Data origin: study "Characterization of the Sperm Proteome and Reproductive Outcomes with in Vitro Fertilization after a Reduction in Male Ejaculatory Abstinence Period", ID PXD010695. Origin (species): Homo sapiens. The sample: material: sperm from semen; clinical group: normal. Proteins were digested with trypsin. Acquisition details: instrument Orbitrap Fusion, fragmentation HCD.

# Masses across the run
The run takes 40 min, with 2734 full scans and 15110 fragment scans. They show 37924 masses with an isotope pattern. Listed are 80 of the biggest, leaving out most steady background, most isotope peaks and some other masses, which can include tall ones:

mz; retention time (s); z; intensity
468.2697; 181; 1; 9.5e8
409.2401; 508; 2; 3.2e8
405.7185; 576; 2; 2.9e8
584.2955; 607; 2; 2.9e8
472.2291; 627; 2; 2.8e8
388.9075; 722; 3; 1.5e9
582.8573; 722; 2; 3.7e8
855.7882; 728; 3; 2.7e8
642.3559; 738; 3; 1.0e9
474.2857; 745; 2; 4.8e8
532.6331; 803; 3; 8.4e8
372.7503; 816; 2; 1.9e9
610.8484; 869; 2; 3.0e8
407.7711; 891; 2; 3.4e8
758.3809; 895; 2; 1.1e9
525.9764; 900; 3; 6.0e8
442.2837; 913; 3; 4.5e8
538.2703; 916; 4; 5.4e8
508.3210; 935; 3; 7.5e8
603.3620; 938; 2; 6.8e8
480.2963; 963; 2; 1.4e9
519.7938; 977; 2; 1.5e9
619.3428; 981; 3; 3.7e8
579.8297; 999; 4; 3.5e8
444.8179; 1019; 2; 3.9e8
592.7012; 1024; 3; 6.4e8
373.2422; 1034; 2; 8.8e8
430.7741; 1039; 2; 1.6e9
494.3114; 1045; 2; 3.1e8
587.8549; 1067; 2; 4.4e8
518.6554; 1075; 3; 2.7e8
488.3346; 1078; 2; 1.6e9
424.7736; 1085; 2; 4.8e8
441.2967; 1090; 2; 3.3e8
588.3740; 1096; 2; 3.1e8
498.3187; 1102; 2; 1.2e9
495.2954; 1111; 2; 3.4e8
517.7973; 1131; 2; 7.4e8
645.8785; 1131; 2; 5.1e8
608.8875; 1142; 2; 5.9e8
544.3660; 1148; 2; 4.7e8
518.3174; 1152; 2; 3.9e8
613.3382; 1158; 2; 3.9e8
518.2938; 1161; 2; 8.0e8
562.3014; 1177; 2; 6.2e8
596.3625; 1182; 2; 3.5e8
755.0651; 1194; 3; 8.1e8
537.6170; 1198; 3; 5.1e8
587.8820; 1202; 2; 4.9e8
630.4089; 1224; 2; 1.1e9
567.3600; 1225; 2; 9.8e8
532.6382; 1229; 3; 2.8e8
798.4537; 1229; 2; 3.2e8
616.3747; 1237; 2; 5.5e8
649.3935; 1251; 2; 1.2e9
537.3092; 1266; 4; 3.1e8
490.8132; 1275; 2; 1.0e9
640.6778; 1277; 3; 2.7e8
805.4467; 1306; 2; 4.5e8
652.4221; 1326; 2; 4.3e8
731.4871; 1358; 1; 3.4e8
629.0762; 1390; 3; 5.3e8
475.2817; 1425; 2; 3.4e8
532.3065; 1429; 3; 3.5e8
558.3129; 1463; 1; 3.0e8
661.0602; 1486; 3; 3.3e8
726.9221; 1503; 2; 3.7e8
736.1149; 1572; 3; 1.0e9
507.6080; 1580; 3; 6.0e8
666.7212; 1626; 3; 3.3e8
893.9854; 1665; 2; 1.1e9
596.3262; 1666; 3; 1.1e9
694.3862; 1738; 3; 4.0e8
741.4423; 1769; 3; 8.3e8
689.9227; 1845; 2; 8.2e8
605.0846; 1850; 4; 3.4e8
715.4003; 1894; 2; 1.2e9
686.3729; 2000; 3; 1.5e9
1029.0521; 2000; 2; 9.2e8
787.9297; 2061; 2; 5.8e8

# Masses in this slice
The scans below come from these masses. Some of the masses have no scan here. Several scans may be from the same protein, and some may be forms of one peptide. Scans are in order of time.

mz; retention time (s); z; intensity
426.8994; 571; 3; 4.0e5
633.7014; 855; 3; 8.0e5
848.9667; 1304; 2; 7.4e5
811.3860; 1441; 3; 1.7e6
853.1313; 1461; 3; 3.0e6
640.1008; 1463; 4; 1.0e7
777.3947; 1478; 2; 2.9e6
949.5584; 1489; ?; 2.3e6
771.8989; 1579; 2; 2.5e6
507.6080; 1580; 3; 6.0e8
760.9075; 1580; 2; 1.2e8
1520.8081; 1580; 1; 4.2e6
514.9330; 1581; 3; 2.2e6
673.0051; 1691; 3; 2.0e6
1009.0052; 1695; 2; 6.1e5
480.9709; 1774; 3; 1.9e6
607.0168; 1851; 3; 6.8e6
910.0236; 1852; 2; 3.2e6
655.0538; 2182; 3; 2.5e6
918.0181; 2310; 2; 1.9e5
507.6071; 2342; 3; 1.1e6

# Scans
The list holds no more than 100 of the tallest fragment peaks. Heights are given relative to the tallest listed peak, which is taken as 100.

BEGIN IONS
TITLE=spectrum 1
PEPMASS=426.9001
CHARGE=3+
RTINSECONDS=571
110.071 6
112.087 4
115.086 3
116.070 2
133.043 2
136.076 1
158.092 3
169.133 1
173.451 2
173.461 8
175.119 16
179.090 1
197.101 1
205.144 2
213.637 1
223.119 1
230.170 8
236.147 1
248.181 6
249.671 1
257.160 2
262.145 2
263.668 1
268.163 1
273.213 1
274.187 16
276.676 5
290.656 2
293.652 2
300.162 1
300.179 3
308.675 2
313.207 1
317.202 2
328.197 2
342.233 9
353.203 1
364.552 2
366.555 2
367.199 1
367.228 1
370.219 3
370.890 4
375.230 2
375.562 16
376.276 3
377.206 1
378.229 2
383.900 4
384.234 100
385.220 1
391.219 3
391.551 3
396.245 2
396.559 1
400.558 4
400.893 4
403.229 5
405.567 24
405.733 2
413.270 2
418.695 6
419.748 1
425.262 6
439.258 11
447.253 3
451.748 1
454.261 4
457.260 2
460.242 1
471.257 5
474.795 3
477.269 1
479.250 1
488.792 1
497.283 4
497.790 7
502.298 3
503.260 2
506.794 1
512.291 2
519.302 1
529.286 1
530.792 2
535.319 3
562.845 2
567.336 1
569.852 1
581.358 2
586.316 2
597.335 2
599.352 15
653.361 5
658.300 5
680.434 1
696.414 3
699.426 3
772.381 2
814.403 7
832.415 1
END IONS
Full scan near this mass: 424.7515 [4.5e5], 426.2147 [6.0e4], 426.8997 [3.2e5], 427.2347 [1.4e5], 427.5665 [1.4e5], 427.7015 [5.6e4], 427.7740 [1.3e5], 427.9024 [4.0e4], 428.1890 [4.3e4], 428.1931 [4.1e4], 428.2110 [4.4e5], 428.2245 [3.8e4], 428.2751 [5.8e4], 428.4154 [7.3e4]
Top hit: [TMT6plex]-M[Oxidation]M[Oxidation]RPVEVR
Chance of being right: 0.99
Protein: Dynein regulatory complex subunit 7 (DRC7, Q8IY82)
Fragment matches: 405.567 -> precursor-CH4SO^3+ | 274.187 -> y(2) | 175.119 -> y(1) | 599.352 -> y(5) | 230.170 -> whole tag | 403.229 -> y(3) | 112.087 -> immonium R-NH3 | 158.092 -> y(1)-NH3 | 502.298 -> y(4) | 300.179 -> y(5)^2+ | 378.229 -> y(6)^2+ | 503.260 -> b(6)^2+ | 257.160 -> y(2)-NH3 | 377.206 -> b(1) | 419.748 -> y(7)-CH4SO^2+ | 460.242 -> b(2)-CH4SO | 451.748 -> y(7)^2+ | 385.220 -> y(3)-H2O

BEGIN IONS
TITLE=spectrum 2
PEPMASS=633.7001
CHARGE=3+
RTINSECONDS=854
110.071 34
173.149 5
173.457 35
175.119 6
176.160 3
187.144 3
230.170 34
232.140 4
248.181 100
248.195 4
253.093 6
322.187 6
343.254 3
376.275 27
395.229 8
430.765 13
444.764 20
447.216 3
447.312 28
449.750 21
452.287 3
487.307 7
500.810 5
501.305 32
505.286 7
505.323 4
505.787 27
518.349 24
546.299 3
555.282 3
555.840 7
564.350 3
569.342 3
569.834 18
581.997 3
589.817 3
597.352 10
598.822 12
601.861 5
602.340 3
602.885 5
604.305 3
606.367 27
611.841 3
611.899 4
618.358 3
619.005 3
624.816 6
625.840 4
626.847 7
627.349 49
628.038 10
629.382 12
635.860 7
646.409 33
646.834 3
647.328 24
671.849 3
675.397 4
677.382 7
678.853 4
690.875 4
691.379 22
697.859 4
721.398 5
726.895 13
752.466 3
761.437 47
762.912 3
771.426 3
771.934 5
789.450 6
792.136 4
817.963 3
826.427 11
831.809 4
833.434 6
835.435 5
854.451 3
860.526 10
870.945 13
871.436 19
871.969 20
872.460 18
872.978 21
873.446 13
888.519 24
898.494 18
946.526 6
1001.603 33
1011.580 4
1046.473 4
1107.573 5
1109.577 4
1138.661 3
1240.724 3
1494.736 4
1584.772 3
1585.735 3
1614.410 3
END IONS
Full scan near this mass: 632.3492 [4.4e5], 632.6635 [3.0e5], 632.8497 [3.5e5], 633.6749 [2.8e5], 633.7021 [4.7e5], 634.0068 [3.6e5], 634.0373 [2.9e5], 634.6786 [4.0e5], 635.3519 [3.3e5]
Top hit: TK[TMT6plex]SENVLHDQAAK[TMT6plex]
Chance of being right: 0.90
Protein: Adenylate kinase 9 (AK9, Q5TCS8)
Fragment matches: 627.349 -> b(9)^2+ | 761.437 -> y(5) | 230.170 -> whole tag | 110.071 -> immonium H | 646.409 -> y(4) | 1001.603 -> b(7) | 501.305 -> b(7)^2+ | 447.312 -> y(2) | 376.275 -> y(1) | 518.349 -> y(3) | 888.519 -> b(6) | 691.379 -> b(10)^2+ | 449.750 -> y(6)^2+ | 444.764 -> b(6)^2+ | 898.494 -> y(6) | 569.834 -> b(8)^2+ | 726.895 -> b(11)^2+ | 629.382 -> y(4)-NH3 | 395.229 -> b(5)^2+ | 555.840 -> y(8)^2+ | 677.382 -> y(10)^2+ | 789.450 -> b(5) | 675.397 -> b(4) | 1011.580 -> y(7) | 1138.661 -> b(8) | 771.426 -> b(5)-H2O

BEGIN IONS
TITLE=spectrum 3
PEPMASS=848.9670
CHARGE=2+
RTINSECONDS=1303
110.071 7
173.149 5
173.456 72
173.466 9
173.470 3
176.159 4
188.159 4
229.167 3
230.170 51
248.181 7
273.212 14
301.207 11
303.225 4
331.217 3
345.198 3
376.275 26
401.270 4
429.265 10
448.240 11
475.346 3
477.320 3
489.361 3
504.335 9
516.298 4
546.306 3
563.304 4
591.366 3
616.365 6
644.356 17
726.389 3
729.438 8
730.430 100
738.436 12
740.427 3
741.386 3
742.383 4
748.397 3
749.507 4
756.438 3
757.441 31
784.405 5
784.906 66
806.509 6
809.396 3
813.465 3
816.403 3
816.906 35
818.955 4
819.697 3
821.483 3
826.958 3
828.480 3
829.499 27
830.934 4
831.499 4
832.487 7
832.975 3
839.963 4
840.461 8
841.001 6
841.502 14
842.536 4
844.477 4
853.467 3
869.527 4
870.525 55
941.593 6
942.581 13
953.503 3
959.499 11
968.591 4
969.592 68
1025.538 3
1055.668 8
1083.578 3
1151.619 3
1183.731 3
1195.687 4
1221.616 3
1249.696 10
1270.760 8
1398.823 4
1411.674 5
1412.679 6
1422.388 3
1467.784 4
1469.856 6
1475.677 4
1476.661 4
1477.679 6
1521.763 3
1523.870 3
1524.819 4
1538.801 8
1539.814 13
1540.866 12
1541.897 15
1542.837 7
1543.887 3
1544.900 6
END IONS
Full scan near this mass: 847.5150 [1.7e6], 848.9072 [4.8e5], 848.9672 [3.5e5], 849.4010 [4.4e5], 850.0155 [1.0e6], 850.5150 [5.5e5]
Top hit: [TMT6plex]-TSQNALDFNTK[TMT6plex]
Chance of being right: 0.90
Protein: Phospholipid-transporting ATPase IA (ATP8A1, Q9Y2Q0)
Fragment matches: 230.170 -> whole tag | 376.275 -> y(1) | 738.436 -> y(4) | 959.499 -> b(7) | 840.461 -> precursor-NH3^2+ | 839.963 -> precursor-H2O^2+ | 844.477 -> b(6) | 303.225 -> a(1) | 853.467 -> y(5) | 591.366 -> y(3) | 1151.619 -> y(8) | 331.217 -> b(1) | 477.320 -> y(2) | 546.306 -> b(3)

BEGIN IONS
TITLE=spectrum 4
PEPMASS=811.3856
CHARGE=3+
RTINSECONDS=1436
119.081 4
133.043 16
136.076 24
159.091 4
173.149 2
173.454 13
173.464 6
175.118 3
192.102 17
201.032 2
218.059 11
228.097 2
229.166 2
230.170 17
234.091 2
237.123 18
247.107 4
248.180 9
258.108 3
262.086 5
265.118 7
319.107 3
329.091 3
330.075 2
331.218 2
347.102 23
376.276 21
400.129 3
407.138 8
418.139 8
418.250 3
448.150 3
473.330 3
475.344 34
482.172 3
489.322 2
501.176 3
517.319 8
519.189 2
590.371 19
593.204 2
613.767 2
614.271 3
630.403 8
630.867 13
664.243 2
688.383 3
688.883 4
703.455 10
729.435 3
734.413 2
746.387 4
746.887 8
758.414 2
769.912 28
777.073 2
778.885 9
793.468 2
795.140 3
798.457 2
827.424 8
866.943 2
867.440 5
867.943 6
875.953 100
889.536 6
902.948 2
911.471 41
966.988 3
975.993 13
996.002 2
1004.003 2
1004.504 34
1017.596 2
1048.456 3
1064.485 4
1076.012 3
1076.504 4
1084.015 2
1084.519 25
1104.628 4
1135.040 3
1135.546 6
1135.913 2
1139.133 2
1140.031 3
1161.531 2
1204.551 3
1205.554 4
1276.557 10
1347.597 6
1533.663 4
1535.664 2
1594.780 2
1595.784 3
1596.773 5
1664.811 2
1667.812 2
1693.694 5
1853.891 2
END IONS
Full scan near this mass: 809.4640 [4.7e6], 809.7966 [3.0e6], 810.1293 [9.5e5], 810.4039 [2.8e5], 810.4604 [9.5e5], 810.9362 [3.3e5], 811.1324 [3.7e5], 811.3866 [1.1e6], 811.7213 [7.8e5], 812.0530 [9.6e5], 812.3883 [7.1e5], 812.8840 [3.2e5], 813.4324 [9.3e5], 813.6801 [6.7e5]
Top hit: none found

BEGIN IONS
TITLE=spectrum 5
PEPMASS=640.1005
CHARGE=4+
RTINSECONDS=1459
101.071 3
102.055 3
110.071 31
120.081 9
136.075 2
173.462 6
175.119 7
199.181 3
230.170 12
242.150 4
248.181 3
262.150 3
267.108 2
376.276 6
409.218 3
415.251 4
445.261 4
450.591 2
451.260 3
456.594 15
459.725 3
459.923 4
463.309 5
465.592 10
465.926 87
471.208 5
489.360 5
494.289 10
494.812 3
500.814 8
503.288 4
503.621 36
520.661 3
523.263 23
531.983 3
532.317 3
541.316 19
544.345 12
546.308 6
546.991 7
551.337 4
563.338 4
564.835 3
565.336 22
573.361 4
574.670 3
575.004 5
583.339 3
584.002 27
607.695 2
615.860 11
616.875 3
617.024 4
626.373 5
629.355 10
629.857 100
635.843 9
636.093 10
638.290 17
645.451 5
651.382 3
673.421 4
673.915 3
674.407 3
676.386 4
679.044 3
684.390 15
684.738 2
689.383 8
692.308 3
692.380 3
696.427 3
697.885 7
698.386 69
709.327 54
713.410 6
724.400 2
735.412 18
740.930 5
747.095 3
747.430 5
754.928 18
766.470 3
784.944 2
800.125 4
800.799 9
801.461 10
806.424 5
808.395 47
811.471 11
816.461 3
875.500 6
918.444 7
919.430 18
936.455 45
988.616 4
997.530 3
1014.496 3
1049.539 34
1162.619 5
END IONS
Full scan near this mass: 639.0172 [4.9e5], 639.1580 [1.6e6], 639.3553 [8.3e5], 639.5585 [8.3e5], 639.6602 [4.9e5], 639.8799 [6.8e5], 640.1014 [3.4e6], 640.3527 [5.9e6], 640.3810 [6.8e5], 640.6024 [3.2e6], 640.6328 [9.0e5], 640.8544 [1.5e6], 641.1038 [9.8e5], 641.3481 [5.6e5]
Top hit: [TMT6plex]-TNTPK[TMT6plex]EEHLLQVADNFSR
Chance of being right: 0.99
Protein: Dynein regulatory complex subunit 7 (DRC7, Q8IY82)
Fragment matches: 629.857 -> b(7)^2+ | 465.926 -> b(8)^3+ | 698.386 -> b(8)^2+ | 709.327 -> y(6) | 808.395 -> y(7) | 936.455 -> y(8) | 503.621 -> b(9)^3+ | 1049.539 -> y(9) | 110.071 -> immonium H | 584.002 -> b(11)^3+ | 523.263 -> y(4) | 565.336 -> b(6)^2+ | 541.316 -> b(10)^3+ | 754.928 -> b(9)^2+ | 919.430 -> y(8)-NH3 | 638.290 -> y(5) | 230.170 -> whole tag | 811.471 -> b(10)^2+ | 636.093 -> precursor-NH3^4+ isotope | 120.081 -> immonium F | 635.843 -> precursor-NH3^4+ | 689.383 -> b(8)-H2O^2+ | 500.814 -> b(5)^2+ | 918.444 -> y(8)-H2O | 175.119 -> y(1) | 546.308 -> b(3) | 875.500 -> b(11)^2+ | 1162.619 -> y(10) | 242.150 -> internal LQ | 617.024 -> b(12)^3+ | 445.261 -> b(2) | 459.725 -> y(8)-H2O^2+ | 102.055 -> immonium E | 409.218 -> y(3) | 997.530 -> y(15)-H2O^2+ | 262.150 -> y(2) | 679.044 -> b(14)^3+ | 101.071 -> immonium Q | 267.108 -> internal EH

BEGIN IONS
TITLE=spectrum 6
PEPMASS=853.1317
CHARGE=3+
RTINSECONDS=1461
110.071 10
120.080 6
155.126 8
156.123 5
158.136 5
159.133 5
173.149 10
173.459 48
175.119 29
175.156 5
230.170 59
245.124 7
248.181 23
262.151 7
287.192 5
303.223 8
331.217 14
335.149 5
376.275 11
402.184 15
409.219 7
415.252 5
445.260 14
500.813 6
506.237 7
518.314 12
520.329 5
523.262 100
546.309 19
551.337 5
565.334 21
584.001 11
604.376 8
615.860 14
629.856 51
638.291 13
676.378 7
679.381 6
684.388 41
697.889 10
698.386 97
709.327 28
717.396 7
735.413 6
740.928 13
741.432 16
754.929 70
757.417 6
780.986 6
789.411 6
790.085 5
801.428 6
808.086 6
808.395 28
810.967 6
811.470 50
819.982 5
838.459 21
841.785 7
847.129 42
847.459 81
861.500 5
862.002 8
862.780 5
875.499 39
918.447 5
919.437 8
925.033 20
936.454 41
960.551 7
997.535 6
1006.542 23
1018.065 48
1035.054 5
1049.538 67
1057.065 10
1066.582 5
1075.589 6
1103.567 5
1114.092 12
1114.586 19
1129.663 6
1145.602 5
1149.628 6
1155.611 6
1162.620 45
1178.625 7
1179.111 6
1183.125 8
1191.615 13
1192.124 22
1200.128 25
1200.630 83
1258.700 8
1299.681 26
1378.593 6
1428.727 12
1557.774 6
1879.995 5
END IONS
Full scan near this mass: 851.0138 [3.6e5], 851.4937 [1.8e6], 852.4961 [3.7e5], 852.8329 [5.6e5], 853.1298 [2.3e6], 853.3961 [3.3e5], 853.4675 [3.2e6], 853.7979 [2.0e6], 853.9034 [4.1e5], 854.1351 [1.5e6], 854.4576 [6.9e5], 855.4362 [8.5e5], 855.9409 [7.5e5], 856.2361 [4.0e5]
The same neutral mass as scan 5, in a different charge state and at about the same time. Recurring here: scan 5's y(3), y(4), y(5), y(6), y(7), y(8), y(9) and y(10).
Top hit: [TMT6plex]-TNTPK[TMT6plex]EEHLLQVADNFSR
Chance of being right: 0.99
Protein: Dynein regulatory complex subunit 7 (DRC7, Q8IY82)
Fragment matches: 523.262 -> y(4) | 698.386 -> b(8)^2+ | 847.459 -> precursor-NH3^3+ | 754.929 -> b(9)^2+ | 1049.538 -> y(9) | 230.170 -> whole tag | 629.856 -> b(7)^2+ | 811.470 -> b(10)^2+ | 1018.065 -> b(14)^2+ | 1162.620 -> y(10) | 847.129 -> precursor-H2O^3+ | 936.454 -> y(8) | 875.499 -> b(11)^2+ | 175.119 -> y(1) | 808.395 -> y(7) | 709.327 -> y(6) | 1299.681 -> y(11) | 1006.542 -> y(15)^2+ | 565.334 -> b(6)^2+ | 925.033 -> b(12)^2+ | 1114.586 -> y(17)^2+ isotope | 546.309 -> b(3) | 331.217 -> b(1) | 445.260 -> b(2) | 638.291 -> y(5) | 1114.092 -> y(17)^2+ | 1428.727 -> y(12) | 518.314 -> a(3) | 110.071 -> immonium H | 1057.065 -> y(16)^2+ | 303.223 -> a(1) | 1183.125 -> b(17)-H2O^2+ | 1258.700 -> b(7) | 506.237 -> y(4)-NH3 | 960.551 -> b(13)^2+ | 245.124 -> y(2)-NH3 | 409.219 -> y(3) | 262.151 -> y(2) | 120.080 -> immonium F | 500.813 -> b(5)^2+ | 1129.663 -> b(6) | 997.535 -> y(15)-H2O^2+ | 1557.774 -> y(13) | 918.447 -> y(8)-H2O | 1066.582 -> b(15)-NH3^2+ | 1145.602 -> y(10)-NH3

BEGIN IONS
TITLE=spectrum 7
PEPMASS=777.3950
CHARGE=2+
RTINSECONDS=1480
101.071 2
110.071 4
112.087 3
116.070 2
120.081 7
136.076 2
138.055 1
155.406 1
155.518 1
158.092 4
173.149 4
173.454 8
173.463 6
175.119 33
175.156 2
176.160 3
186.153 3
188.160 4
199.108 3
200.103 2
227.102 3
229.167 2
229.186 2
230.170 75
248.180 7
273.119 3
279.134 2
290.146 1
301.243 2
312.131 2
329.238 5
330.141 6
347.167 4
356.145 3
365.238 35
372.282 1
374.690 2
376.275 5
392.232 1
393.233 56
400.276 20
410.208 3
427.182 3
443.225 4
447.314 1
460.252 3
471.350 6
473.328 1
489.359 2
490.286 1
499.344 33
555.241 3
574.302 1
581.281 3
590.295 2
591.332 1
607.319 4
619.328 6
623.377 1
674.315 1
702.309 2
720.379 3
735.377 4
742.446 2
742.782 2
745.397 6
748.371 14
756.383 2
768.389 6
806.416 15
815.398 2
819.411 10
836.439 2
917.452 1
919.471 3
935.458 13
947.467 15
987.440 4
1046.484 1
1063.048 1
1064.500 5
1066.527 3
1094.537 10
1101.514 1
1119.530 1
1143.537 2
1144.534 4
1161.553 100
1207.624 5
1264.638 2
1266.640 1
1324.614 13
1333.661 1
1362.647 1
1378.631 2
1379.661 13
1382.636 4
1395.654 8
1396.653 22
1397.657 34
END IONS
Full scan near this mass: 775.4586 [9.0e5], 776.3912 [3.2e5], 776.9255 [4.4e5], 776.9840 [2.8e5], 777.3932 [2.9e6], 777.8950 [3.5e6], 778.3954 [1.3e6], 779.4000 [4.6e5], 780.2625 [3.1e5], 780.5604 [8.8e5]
Top hit: [TMT6plex]-YPEEAQFLGDR
Chance of being right: 0.99
Protein: Adenylate kinase 9 (AK9, Q5TCS8)
Fragment matches: 1161.553 -> y(10) | 230.170 -> whole tag | 393.233 -> b(1) | 365.238 -> a(1) | 175.119 -> y(1) | 947.467 -> b(6) | 806.416 -> y(7) | 748.371 -> b(4) | 935.458 -> y(8) | 1379.661 -> b(10) | 819.411 -> b(5) | 1094.537 -> b(7) | 120.081 -> immonium F | 619.328 -> b(3) | 768.389 -> precursor-H2O^2+ | 330.141 -> y(3)-NH3 | 1064.500 -> y(9) | 1207.624 -> b(8) | 158.092 -> y(1)-NH3 | 1144.534 -> y(10)-NH3 | 607.319 -> y(5) | 735.377 -> y(6) | 347.167 -> y(3) | 443.225 -> y(4)-NH3 | 227.102 -> internal PE | 427.182 -> internal PEEA | 555.241 -> internal PEEAQ | 720.379 -> a(4) | 356.145 -> internal PEE | 273.119 -> y(2)-NH3 | 460.252 -> y(4) | 919.471 -> a(6) | 112.087 -> immonium R-NH3 | 199.108 -> internal PE-CO | 581.281 -> y(10)^2+ | 702.309 -> internal PEEAQF | 1143.537 -> y(10)-H2O | 590.295 -> y(5)-NH3 | 136.076 -> immonium Y | 200.103 -> internal AQ | 101.071 -> immonium Q | 1264.638 -> b(9) | 917.452 -> y(8)-H2O | 1046.484 -> y(9)-H2O | 290.146 -> y(2) | 591.332 -> a(3) | 1362.647 -> b(10)-NH3 | 490.286 -> b(2)

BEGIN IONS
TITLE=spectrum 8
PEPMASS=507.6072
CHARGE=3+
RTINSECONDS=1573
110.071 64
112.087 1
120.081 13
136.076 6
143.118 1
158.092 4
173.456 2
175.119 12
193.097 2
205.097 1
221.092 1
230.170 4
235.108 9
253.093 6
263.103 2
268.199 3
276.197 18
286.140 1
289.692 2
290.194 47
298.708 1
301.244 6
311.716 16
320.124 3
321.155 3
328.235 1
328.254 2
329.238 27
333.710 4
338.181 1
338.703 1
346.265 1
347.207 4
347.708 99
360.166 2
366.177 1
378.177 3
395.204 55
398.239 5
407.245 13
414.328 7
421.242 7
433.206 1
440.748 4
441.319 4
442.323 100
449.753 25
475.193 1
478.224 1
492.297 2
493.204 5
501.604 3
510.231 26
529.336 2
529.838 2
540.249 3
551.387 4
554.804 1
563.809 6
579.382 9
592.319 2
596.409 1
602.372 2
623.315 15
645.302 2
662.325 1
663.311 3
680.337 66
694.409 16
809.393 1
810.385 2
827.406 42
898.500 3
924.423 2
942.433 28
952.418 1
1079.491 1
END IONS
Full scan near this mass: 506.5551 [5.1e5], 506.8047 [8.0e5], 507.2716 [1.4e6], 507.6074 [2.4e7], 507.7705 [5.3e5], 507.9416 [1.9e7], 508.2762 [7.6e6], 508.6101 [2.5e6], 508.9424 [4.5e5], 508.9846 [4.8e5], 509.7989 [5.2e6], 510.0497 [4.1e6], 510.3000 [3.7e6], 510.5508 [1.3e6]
Top hit: [TMT6plex]-VLHDFGLDGYR
Chance of being right: 0.99
Protein: Sperm acrosome membrane-associated protein 3 (SPACA3, Q8IXA5)
Fragment matches: 442.323 -> b(2) | 347.708 -> b(4)^2+ | 680.337 -> y(6) | 110.071 -> immonium H | 395.204 -> y(3) | 290.194 -> b(3)^2+ | 827.406 -> y(7) | 942.433 -> y(8) | 329.238 -> b(1) | 510.231 -> y(4) | 449.753 -> b(6)^2+ | 694.409 -> b(4) | 623.315 -> y(5) | 120.081 -> immonium F | 175.119 -> y(1) | 235.108 -> internal DF-CO | 579.382 -> b(3) | 421.242 -> b(5)^2+ | 414.328 -> a(2) | 253.093 -> internal HD | 301.244 -> a(1) | 136.076 -> immonium Y | 563.809 -> b(8)^2+ | 493.204 -> y(4)-NH3 | 158.092 -> y(1)-NH3 | 230.170 -> whole tag | 440.748 -> b(6)-H2O^2+ | 551.387 -> a(3) | 378.177 -> y(3)-NH3 | 540.249 -> y(9)^2+ | 501.604 -> precursor-H2O^3+ | 320.124 -> internal DFG | 321.155 -> y(2)-NH3 | 898.500 -> b(6) | 663.311 -> y(6)-NH3 | 263.103 -> internal DF | 592.319 -> b(9)^2+ | 193.097 -> internal GY-CO | 810.385 -> y(7)-NH3 | 924.423 -> y(8)-H2O | 338.181 -> y(2) | 205.097 -> internal FG | 338.703 -> b(4)-H2O^2+ | 221.092 -> internal GY | 433.206 -> internal DFGL | 662.325 -> y(6)-H2O | 1079.491 -> y(9) | 366.177 -> internal LHD | 809.393 -> y(7)-H2O | 286.140 -> internal GLD | 112.087 -> immonium R-NH3 | 554.804 -> b(8)-H2O^2+

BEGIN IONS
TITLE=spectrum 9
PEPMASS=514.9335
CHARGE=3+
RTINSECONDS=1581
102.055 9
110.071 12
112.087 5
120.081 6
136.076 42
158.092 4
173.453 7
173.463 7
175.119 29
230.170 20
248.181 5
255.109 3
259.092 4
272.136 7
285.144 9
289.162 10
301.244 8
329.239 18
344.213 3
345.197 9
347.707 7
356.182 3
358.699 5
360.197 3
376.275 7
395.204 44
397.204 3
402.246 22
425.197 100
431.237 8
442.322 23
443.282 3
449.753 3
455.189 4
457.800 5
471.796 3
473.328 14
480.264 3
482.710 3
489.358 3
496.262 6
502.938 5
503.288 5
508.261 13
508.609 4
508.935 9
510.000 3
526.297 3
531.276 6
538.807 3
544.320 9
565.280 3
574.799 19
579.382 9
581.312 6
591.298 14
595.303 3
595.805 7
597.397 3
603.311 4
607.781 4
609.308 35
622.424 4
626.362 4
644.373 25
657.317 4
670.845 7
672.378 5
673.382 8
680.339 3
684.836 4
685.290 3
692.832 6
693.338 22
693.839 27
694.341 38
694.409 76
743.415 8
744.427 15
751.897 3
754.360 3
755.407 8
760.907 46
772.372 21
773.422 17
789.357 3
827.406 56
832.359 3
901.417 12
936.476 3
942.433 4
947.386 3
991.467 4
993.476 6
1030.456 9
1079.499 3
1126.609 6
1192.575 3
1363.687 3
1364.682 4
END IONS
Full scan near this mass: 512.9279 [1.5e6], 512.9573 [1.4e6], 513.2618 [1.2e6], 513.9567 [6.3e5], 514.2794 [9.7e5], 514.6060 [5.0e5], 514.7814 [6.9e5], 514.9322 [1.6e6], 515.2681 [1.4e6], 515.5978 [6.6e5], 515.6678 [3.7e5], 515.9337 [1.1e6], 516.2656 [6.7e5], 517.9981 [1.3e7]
Compared with scan 8, the neutral mass is about 21.98 Da heavier. The peaks in common include scan 8's b(1), b(2), b(3), b(4), b(4)^2+, b(6)^2+, y(1) and y(3). Moved by the same mass, divided by the ion's charge: scan 8's b(8)^2+ to 574.799, b(9)^2+ to 603.311.
Top hit: [TMT6plex]-VLHDFGLDGYR, carrying a sodium ion in place of a proton (+21.982 Da) at an undetermined site
Chance of being right: 0.90
Protein: Sperm acrosome membrane-associated protein 3 (SPACA3, Q8IXA5)
Fragment matches: 425.197 -> y(7)^2+ | 694.409 -> b(4) | 395.204 -> y(3) | 136.076 -> immonium Y | 175.119 -> y(1) | 442.322 -> b(2) | 230.170 -> whole tag | 574.799 -> b(8)^2+ | 329.239 -> b(1) | 110.071 -> immonium H | 508.935 -> precursor-H2O^3+ | 579.382 -> b(3) | 301.244 -> a(1) | 347.707 -> b(4)^2+ | 120.081 -> immonium F | 112.087 -> immonium R-NH3 | 607.781 -> y(10)^2+ | 684.836 -> b(10)^2+ | 455.189 -> internal FGLD[Cation:Na] | 158.092 -> y(1)-NH3 | 603.311 -> b(9)^2+ | 947.386 -> y(8)-NH3 | 449.753 -> b(6)^2+ | 832.359 -> y(7)-NH3 | 482.710 -> y(8)^2+ | 685.290 -> y(6)-NH3

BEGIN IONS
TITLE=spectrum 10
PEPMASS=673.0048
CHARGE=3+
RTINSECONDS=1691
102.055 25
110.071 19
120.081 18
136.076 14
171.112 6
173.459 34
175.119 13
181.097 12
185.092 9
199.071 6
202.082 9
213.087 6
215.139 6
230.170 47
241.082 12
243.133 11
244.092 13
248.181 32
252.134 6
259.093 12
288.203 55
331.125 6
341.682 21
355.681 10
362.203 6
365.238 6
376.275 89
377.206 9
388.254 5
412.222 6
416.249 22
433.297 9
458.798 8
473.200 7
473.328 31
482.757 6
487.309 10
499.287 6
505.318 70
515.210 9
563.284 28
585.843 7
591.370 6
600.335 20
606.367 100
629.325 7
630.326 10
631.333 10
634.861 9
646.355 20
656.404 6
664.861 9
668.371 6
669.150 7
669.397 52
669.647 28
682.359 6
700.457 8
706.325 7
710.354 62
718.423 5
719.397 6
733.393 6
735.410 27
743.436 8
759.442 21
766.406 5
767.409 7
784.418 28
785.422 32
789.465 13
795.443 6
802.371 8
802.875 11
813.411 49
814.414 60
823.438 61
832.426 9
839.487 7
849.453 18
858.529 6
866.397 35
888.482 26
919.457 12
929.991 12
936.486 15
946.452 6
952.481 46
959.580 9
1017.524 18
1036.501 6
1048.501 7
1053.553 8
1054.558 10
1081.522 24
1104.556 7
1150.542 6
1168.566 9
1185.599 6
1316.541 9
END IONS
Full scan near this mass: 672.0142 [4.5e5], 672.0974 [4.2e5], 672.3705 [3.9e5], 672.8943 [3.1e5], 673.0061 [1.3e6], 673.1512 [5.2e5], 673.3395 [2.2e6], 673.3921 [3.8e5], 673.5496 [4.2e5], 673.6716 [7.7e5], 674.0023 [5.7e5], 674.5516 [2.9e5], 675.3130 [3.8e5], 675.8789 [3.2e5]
Top hit: [TMT6plex]-M[Oxidation]WFLEESNETEK[TMT6plex]
Chance of being right: 0.99
Protein: Intermembrane lipid transfer protein VPS13A (VPS13A, Q96RL7)
Fragment matches: 606.367 -> y(3) | 376.275 -> y(1) | 505.318 -> y(2) | 710.354 -> b(3) | 823.438 -> b(4) | 230.170 -> whole tag | 952.481 -> b(5) | 563.284 -> b(2) | 735.410 -> y(4) | 888.482 -> b(5)-CH4SO | 102.055 -> immonium E | 1081.522 -> b(6) | 759.442 -> b(4)-CH4SO | 646.355 -> b(3)-CH4SO | 1017.524 -> b(6)-CH4SO | 849.453 -> y(5) | 120.081 -> immonium F | 936.486 -> y(6) | 919.457 -> y(6)-NH3 | 487.309 -> y(2)-H2O | 832.426 -> y(5)-NH3 | 377.206 -> b(1) | 1168.566 -> b(7) | 1104.556 -> b(7)-CH4SO | 1048.501 -> y(7)-NH3 | 1150.542 -> b(7)-H2O | 499.287 -> b(2)-CH4SO | 331.125 -> internal ESN | 682.359 -> a(3) | 795.443 -> a(4)

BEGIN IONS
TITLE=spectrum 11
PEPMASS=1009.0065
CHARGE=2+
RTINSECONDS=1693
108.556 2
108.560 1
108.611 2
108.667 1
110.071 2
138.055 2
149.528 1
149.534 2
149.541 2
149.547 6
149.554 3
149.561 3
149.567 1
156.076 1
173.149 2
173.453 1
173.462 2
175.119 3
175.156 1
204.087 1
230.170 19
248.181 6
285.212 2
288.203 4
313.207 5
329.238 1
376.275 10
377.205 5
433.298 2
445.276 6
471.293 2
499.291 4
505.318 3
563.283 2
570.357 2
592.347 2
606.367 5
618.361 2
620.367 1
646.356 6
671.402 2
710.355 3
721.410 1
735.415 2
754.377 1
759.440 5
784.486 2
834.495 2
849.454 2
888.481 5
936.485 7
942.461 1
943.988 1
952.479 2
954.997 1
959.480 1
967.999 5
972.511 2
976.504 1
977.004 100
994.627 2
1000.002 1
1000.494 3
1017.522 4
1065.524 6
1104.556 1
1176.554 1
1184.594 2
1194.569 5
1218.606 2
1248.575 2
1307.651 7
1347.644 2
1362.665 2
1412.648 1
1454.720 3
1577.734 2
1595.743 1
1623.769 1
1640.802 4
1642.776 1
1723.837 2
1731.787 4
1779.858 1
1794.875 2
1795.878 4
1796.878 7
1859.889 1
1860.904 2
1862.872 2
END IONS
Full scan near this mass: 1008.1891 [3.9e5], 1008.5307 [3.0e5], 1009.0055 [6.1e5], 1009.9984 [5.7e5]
Same neutral mass as scan 10, in a different charge state and at about the same time. Shared peaks include scan 10's b(3), b(5), y(1), y(2), y(3), y(4), y(5) and y(6).
Top hit: [TMT6plex]-M[Oxidation]WFLEESNETEK[TMT6plex]
Chance of being right: 0.99
Protein: Intermembrane lipid transfer protein VPS13A (VPS13A, Q96RL7)
Fragment matches: 977.004 -> precursor-CH4SO^2+ | 230.170 -> whole tag | 376.275 -> y(1) | 936.485 -> y(6) | 1307.651 -> y(9) | 1065.524 -> y(7) | 646.356 -> b(3)-CH4SO | 888.481 -> b(5)-CH4SO | 1194.569 -> y(8) | 759.440 -> b(4)-CH4SO | 377.205 -> b(1) | 606.367 -> y(3) | 1640.802 -> y(11) | 1017.522 -> b(6)-CH4SO | 1454.720 -> y(10) | 1000.494 -> precursor-NH3^2+ | 505.318 -> y(2) | 710.355 -> b(3) | 849.454 -> y(5) | 1577.734 -> b(11)-CH4SO | 563.283 -> b(2) | 1347.644 -> b(9)-CH4SO | 952.479 -> b(5) | 735.415 -> y(4) | 1218.606 -> b(8)-CH4SO | 1000.002 -> precursor-H2O^2+ | 1176.554 -> y(8)-H2O | 1623.769 -> y(11)-NH3 | 1104.556 -> b(7)-CH4SO
Probable second peptide in the scan: [TMT6plex]-VQYTLPDGSTLDVGPAR/2 at m/z 1009.54, with 175.119 -> y(1) | 721.410 -> b(4) | 834.495 -> b(5) | 972.511 -> y(10) | 1184.594 -> y(12)

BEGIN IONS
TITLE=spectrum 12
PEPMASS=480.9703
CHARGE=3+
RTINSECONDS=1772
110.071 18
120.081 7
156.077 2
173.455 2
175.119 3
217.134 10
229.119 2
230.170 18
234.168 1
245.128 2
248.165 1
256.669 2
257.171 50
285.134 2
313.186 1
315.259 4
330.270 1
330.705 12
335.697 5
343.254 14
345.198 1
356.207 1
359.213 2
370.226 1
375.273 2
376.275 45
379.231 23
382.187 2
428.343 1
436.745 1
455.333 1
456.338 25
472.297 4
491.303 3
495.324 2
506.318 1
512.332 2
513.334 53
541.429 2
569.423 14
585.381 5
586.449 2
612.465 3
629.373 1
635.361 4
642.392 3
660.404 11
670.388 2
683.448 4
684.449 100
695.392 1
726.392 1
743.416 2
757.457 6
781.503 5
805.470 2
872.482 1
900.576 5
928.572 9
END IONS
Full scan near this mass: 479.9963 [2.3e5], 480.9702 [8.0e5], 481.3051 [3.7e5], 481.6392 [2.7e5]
Top hit: [TMT6plex]-ILIDPFHK[TMT6plex]
Chance of being right: 0.99
Protein: Large ribosomal subunit protein eL15 (RPL15, P61313)
Fragment matches: 684.449 -> b(4) | 513.334 -> y(2) | 257.171 -> y(2)^2+ | 376.275 -> y(1) | 456.338 -> b(2) | 379.231 -> y(4)^2+ | 230.170 -> whole tag | 110.071 -> immonium H | 569.423 -> b(3) | 343.254 -> b(1) | 330.705 -> y(3)^2+ | 660.404 -> y(3) | 217.134 -> internal PF-CO | 928.572 -> b(6) | 120.081 -> immonium F | 757.457 -> y(4) | 900.576 -> a(6) | 781.503 -> b(5) | 315.259 -> a(1) | 642.392 -> y(3)-H2O | 245.128 -> internal PF | 382.187 -> internal PFH | 285.134 -> internal FH | 229.119 -> internal ID | 495.324 -> y(2)-H2O | 541.429 -> a(3) | 872.482 -> y(5) | 436.745 -> y(5)^2+ | 428.343 -> a(2)

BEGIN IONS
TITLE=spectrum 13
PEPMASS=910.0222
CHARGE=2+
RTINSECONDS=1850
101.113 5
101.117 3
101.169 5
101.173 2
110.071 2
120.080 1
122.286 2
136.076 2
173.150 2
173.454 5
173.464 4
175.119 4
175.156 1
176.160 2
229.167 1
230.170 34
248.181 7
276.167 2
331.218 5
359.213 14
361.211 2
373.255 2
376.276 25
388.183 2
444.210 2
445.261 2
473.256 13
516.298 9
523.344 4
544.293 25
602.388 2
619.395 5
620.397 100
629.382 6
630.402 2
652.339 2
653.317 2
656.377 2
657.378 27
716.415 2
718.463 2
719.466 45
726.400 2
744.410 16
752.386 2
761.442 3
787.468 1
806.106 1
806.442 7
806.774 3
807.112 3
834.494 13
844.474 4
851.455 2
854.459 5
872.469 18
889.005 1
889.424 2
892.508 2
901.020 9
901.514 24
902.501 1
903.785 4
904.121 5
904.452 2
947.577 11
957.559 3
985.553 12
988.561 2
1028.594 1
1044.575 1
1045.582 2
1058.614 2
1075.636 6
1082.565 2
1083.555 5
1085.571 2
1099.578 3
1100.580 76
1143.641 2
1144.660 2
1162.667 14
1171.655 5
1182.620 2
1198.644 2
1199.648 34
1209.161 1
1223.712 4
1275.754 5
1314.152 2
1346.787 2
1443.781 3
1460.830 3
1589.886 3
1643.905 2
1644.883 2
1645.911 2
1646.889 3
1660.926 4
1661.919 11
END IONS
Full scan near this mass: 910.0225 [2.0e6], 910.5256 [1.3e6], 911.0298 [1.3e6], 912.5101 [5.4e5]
Top hit: [TMT6plex]-ENALSQLDVPFK[TMT6plex]
Chance of being right: 0.99
Protein: Intermembrane lipid transfer protein VPS13A (VPS13A, Q96RL7)
Fragment matches: 620.397 -> y(3) | 1100.580 -> b(8) | 719.466 -> y(4) | 230.170 -> whole tag | 1199.648 -> b(9) | 657.378 -> b(4) | 544.293 -> b(3) | 376.276 -> y(1) | 901.514 -> precursor-NH3^2+ | 872.469 -> b(6) | 744.410 -> b(5) | 1162.667 -> y(8) | 359.213 -> b(1) | 834.494 -> y(5) | 473.256 -> b(2) | 985.553 -> b(7) | 947.577 -> y(6) | 901.020 -> precursor-H2O^2+ | 516.298 -> a(3) | 1075.636 -> y(7) | 629.382 -> a(4) | 331.218 -> a(1) | 1083.555 -> b(8)-NH3 | 854.459 -> b(6)-H2O | 1171.655 -> a(9) | 1275.754 -> y(9) | 844.474 -> a(6) | 523.344 -> y(2) | 1460.830 -> y(11) | 1443.781 -> b(11) | 957.559 -> a(7) | 1346.787 -> y(10) | 1182.620 -> b(9)-NH3 | 1144.660 -> y(8)-H2O | 1058.614 -> y(7)-NH3 | 1082.565 -> b(8)-H2O | 445.261 -> a(2) | 726.400 -> b(5)-H2O | 602.388 -> y(3)-H2O | 444.210 -> internal SQLD | 716.415 -> a(5) | 120.080 -> immonium F

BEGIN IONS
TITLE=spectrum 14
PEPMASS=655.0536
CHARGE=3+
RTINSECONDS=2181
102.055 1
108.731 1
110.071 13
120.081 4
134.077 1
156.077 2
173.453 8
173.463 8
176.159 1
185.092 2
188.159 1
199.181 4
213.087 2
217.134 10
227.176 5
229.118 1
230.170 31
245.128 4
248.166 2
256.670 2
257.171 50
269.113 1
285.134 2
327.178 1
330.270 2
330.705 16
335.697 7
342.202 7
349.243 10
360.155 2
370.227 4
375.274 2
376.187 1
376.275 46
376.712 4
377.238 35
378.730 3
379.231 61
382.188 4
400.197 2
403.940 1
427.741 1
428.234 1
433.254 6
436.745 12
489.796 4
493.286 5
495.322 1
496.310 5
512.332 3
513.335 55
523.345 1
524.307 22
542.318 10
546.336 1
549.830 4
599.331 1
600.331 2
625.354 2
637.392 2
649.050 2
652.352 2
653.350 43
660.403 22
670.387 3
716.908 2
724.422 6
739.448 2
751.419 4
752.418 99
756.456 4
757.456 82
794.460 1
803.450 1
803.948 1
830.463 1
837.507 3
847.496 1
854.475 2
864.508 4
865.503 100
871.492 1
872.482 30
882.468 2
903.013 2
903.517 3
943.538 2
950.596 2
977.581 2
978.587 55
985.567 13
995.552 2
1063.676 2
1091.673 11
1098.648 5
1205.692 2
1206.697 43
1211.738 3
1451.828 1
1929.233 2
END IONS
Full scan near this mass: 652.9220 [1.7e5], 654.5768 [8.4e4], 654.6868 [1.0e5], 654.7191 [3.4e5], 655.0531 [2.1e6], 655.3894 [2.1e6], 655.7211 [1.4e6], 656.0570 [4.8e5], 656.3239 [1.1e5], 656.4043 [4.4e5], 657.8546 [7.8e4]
Relative to scan 12, this peptide measures about 522.25 Da heavier. Recurring here: that scan's y(2), y(2)^2+, y(3), y(3)^2+, y(4), y(4)^2+, y(5) and y(5)^2+. Shifted by that mass: scan 12's b(1) to 865.503 (b(5) here), b(2) to 978.587 (b(6) here), b(3) to 1091.673 (b(7) here), b(4) to 1206.697 (b(8) here).
Top hit: [TMT6plex]-FFEVILIDPFHK[TMT6plex]
Chance of being right: 0.99
Protein: Large ribosomal subunit protein eL15 (RPL15, P61313)
Fragment matches: 865.503 -> b(5) | 752.418 -> b(4) | 757.456 -> y(4) | 379.231 -> y(4)^2+ | 513.335 -> y(2) | 978.587 -> b(6) | 257.171 -> y(2)^2+ | 376.275 -> y(1) | 653.350 -> b(3) | 1206.697 -> b(8) | 377.238 -> b(1) | 230.170 -> whole tag | 872.482 -> y(5) | 660.403 -> y(3) | 524.307 -> b(2) | 330.705 -> y(3)^2+ | 985.567 -> y(6) | 110.071 -> immonium H | 436.745 -> y(5)^2+ | 1091.673 -> b(7) | 217.134 -> internal PF-CO | 349.243 -> a(1) | 342.202 -> internal EVI | 724.422 -> a(4) | 1098.648 -> y(7) | 493.286 -> y(6)^2+ | 496.310 -> a(2) | 227.176 -> internal IL | 382.188 -> internal PFH | 199.181 -> internal IL-CO | 120.081 -> immonium F | 549.830 -> y(7)^2+ | 245.128 -> internal PF | 837.507 -> a(5) | 1211.738 -> y(8) | 625.354 -> a(3) | 213.087 -> internal DP | 185.092 -> internal DP-CO | 739.448 -> y(4)-H2O | 1063.676 -> a(7) | 285.134 -> internal FH | 854.475 -> y(5)-H2O | 950.596 -> a(6) | 649.050 -> precursor-H2O^3+ | 360.155 -> internal DPF | 376.187 -> internal FEV | 495.322 -> y(2)-H2O | 427.741 -> y(5)-H2O^2+ | 102.055 -> immonium E | 229.118 -> internal EV | 428.234 -> y(5)-NH3^2+ | 847.496 -> b(5)-H2O

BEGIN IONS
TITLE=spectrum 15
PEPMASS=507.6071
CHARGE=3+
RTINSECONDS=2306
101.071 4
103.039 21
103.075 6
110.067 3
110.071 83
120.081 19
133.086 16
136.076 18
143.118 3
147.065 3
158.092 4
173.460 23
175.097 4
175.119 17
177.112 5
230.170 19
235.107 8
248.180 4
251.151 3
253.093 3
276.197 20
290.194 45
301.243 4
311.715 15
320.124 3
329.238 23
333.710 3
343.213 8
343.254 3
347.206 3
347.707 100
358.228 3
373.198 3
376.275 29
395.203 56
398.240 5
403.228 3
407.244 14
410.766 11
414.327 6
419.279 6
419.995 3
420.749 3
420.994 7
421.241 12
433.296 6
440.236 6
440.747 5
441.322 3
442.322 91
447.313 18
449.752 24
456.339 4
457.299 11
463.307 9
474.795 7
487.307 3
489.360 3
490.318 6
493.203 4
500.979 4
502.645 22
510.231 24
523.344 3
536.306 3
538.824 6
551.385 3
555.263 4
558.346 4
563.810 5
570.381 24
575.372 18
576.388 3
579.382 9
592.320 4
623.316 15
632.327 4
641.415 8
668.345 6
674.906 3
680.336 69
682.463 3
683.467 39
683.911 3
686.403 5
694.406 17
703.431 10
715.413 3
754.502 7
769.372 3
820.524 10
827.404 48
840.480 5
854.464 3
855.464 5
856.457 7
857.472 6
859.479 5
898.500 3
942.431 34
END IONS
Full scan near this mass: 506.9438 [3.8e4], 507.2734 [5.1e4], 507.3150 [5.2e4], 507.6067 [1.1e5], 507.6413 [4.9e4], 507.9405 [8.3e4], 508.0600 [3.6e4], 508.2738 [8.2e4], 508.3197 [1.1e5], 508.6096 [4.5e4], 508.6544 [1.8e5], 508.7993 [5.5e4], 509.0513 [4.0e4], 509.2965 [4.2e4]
The same precursor as scan 8, but 12 min later. Shared peaks include that scan's b(9)^2+, y(1), y(3), y(4), y(5), y(6), y(7) and y(8).
Top hit: [TMT6plex]-VLHDFGLDGYR
Chance of being right: 0.99
Protein: Sperm acrosome membrane-associated protein 3 (SPACA3, Q8IXA5)
Fragment matches: 347.707 -> b(4)^2+ | 442.322 -> b(2) | 110.071 -> immonium H | 680.336 -> y(6) | 395.203 -> y(3) | 827.404 -> y(7) | 290.194 -> b(3)^2+ | 942.431 -> y(8) | 510.231 -> y(4) | 449.752 -> b(6)^2+ | 329.238 -> b(1) | 120.081 -> immonium F | 230.170 -> whole tag | 136.076 -> immonium Y | 694.406 -> b(4) | 175.119 -> y(1) | 623.316 -> y(5) | 421.241 -> b(5)^2+ | 579.382 -> b(3) | 414.327 -> a(2) | 440.747 -> b(6)-H2O^2+ | 563.810 -> b(8)^2+ | 493.203 -> y(4)-NH3 | 158.092 -> y(1)-NH3 | 592.320 -> b(9)^2+ | 301.243 -> a(1) | 898.500 -> b(6) | 551.385 -> a(3) | 253.093 -> internal HD | 320.124 -> internal DFG | 251.151 -> internal LH
Probable second peptide in the scan: [TMT6plex]-QVLLHQQAK[TMT6plex]/3 at m/z 508.32, with 376.275 -> y(1) | 447.313 -> y(2) | 457.299 -> b(2) | 570.381 -> b(3) | 575.372 -> y(3) | 683.467 -> b(4) | 703.431 -> y(4) | 820.524 -> b(5)

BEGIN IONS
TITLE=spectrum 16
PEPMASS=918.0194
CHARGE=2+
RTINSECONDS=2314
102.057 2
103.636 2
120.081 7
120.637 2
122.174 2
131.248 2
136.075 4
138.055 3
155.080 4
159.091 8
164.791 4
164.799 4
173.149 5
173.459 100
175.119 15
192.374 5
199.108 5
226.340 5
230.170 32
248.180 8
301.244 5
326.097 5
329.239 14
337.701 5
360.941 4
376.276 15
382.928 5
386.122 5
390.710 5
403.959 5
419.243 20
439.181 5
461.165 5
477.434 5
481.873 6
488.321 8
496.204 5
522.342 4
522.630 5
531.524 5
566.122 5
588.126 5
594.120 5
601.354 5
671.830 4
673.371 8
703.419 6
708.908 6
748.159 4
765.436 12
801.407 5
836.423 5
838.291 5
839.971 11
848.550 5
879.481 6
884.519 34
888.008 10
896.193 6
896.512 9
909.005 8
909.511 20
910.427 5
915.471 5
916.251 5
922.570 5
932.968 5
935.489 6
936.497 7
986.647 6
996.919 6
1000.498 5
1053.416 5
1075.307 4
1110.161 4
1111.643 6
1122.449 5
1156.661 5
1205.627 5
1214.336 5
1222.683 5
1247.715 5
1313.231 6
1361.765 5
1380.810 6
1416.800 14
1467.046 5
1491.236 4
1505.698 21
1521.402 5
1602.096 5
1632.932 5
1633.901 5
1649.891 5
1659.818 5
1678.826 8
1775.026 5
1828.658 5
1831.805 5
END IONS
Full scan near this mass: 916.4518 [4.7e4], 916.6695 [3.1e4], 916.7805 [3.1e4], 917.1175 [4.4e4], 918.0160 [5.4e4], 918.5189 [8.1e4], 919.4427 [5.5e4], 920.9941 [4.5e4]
Top hit: unidentified

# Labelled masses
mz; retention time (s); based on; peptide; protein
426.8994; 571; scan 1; [TMT6plex]-M[Oxidation]M[Oxidation]RPVEVR; DRC7
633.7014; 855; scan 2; TK[TMT6plex]SENVLHDQAAK[TMT6plex]; AK9
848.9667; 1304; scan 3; [TMT6plex]-TSQNALDFNTK[TMT6plex]; ATP8A1
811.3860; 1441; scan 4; not assigned; -
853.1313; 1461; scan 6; [TMT6plex]-TNTPK[TMT6plex]EEHLLQVADNFSR; DRC7
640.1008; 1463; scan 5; [TMT6plex]-TNTPK[TMT6plex]EEHLLQVADNFSR; DRC7
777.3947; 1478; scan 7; [TMT6plex]-YPEEAQFLGDR; AK9
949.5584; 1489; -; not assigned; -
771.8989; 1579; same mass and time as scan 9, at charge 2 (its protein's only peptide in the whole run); [TMT6plex]-VLHDFGLDGYR and a sodium ion in place of a proton (+21.982 Da), position not fixed by the fragments; SPACA3 (rests on one peptide)
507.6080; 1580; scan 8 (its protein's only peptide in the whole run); [TMT6plex]-VLHDFGLDGYR; SPACA3 (rests on one peptide)
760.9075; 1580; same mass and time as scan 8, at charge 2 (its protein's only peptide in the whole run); [TMT6plex]-VLHDFGLDGYR; SPACA3 (rests on one peptide)
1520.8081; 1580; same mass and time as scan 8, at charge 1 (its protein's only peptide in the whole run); [TMT6plex]-VLHDFGLDGYR; SPACA3 (rests on one peptide)
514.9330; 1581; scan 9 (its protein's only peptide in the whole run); [TMT6plex]-VLHDFGLDGYR + a sodium ion in place of a proton (+21.982 Da) (site open); SPACA3 (rests on one peptide)
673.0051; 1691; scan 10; [TMT6plex]-M[Oxidation]WFLEESNETEK[TMT6plex]; VPS13A
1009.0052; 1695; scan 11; [TMT6plex]-M[Oxidation]WFLEESNETEK[TMT6plex]; VPS13A
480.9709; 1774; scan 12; [TMT6plex]-ILIDPFHK[TMT6plex]; RPL15
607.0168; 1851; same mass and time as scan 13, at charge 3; [TMT6plex]-ENALSQLDVPFK[TMT6plex]; VPS13A
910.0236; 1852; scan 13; [TMT6plex]-ENALSQLDVPFK[TMT6plex]; VPS13A
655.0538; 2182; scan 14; [TMT6plex]-FFEVILIDPFHK[TMT6plex]; RPL15
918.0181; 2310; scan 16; not assigned; -
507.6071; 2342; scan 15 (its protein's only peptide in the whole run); [TMT6plex]-VLHDFGLDGYR; SPACA3 (rests on one peptide)

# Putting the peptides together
- Scans 1, 5 and 6: 2 peptides of Dynein regulatory complex subunit 7 (DRC7, Q8IY82). These scans cover residues 31-38 and 86-103 of its 874 residues.
- Scans 2 and 7: 2 peptides of Adenylate kinase 9 (AK9, Q5TCS8). These scans cover residues 520-532 and 1129-1139 of its 1911 residues.
- Scans 10, 11 and 13: 2 peptides of Intermembrane lipid transfer protein VPS13A (VPS13A, Q96RL7). These scans cover residues 45-56 and 1697-1708 of its 3174 residues.
- Scans 12 and 14: 2 peptides of Large ribosomal subunit protein eL15 (RPL15, P61313). These scans cover residues 129-140 of its 204 residues.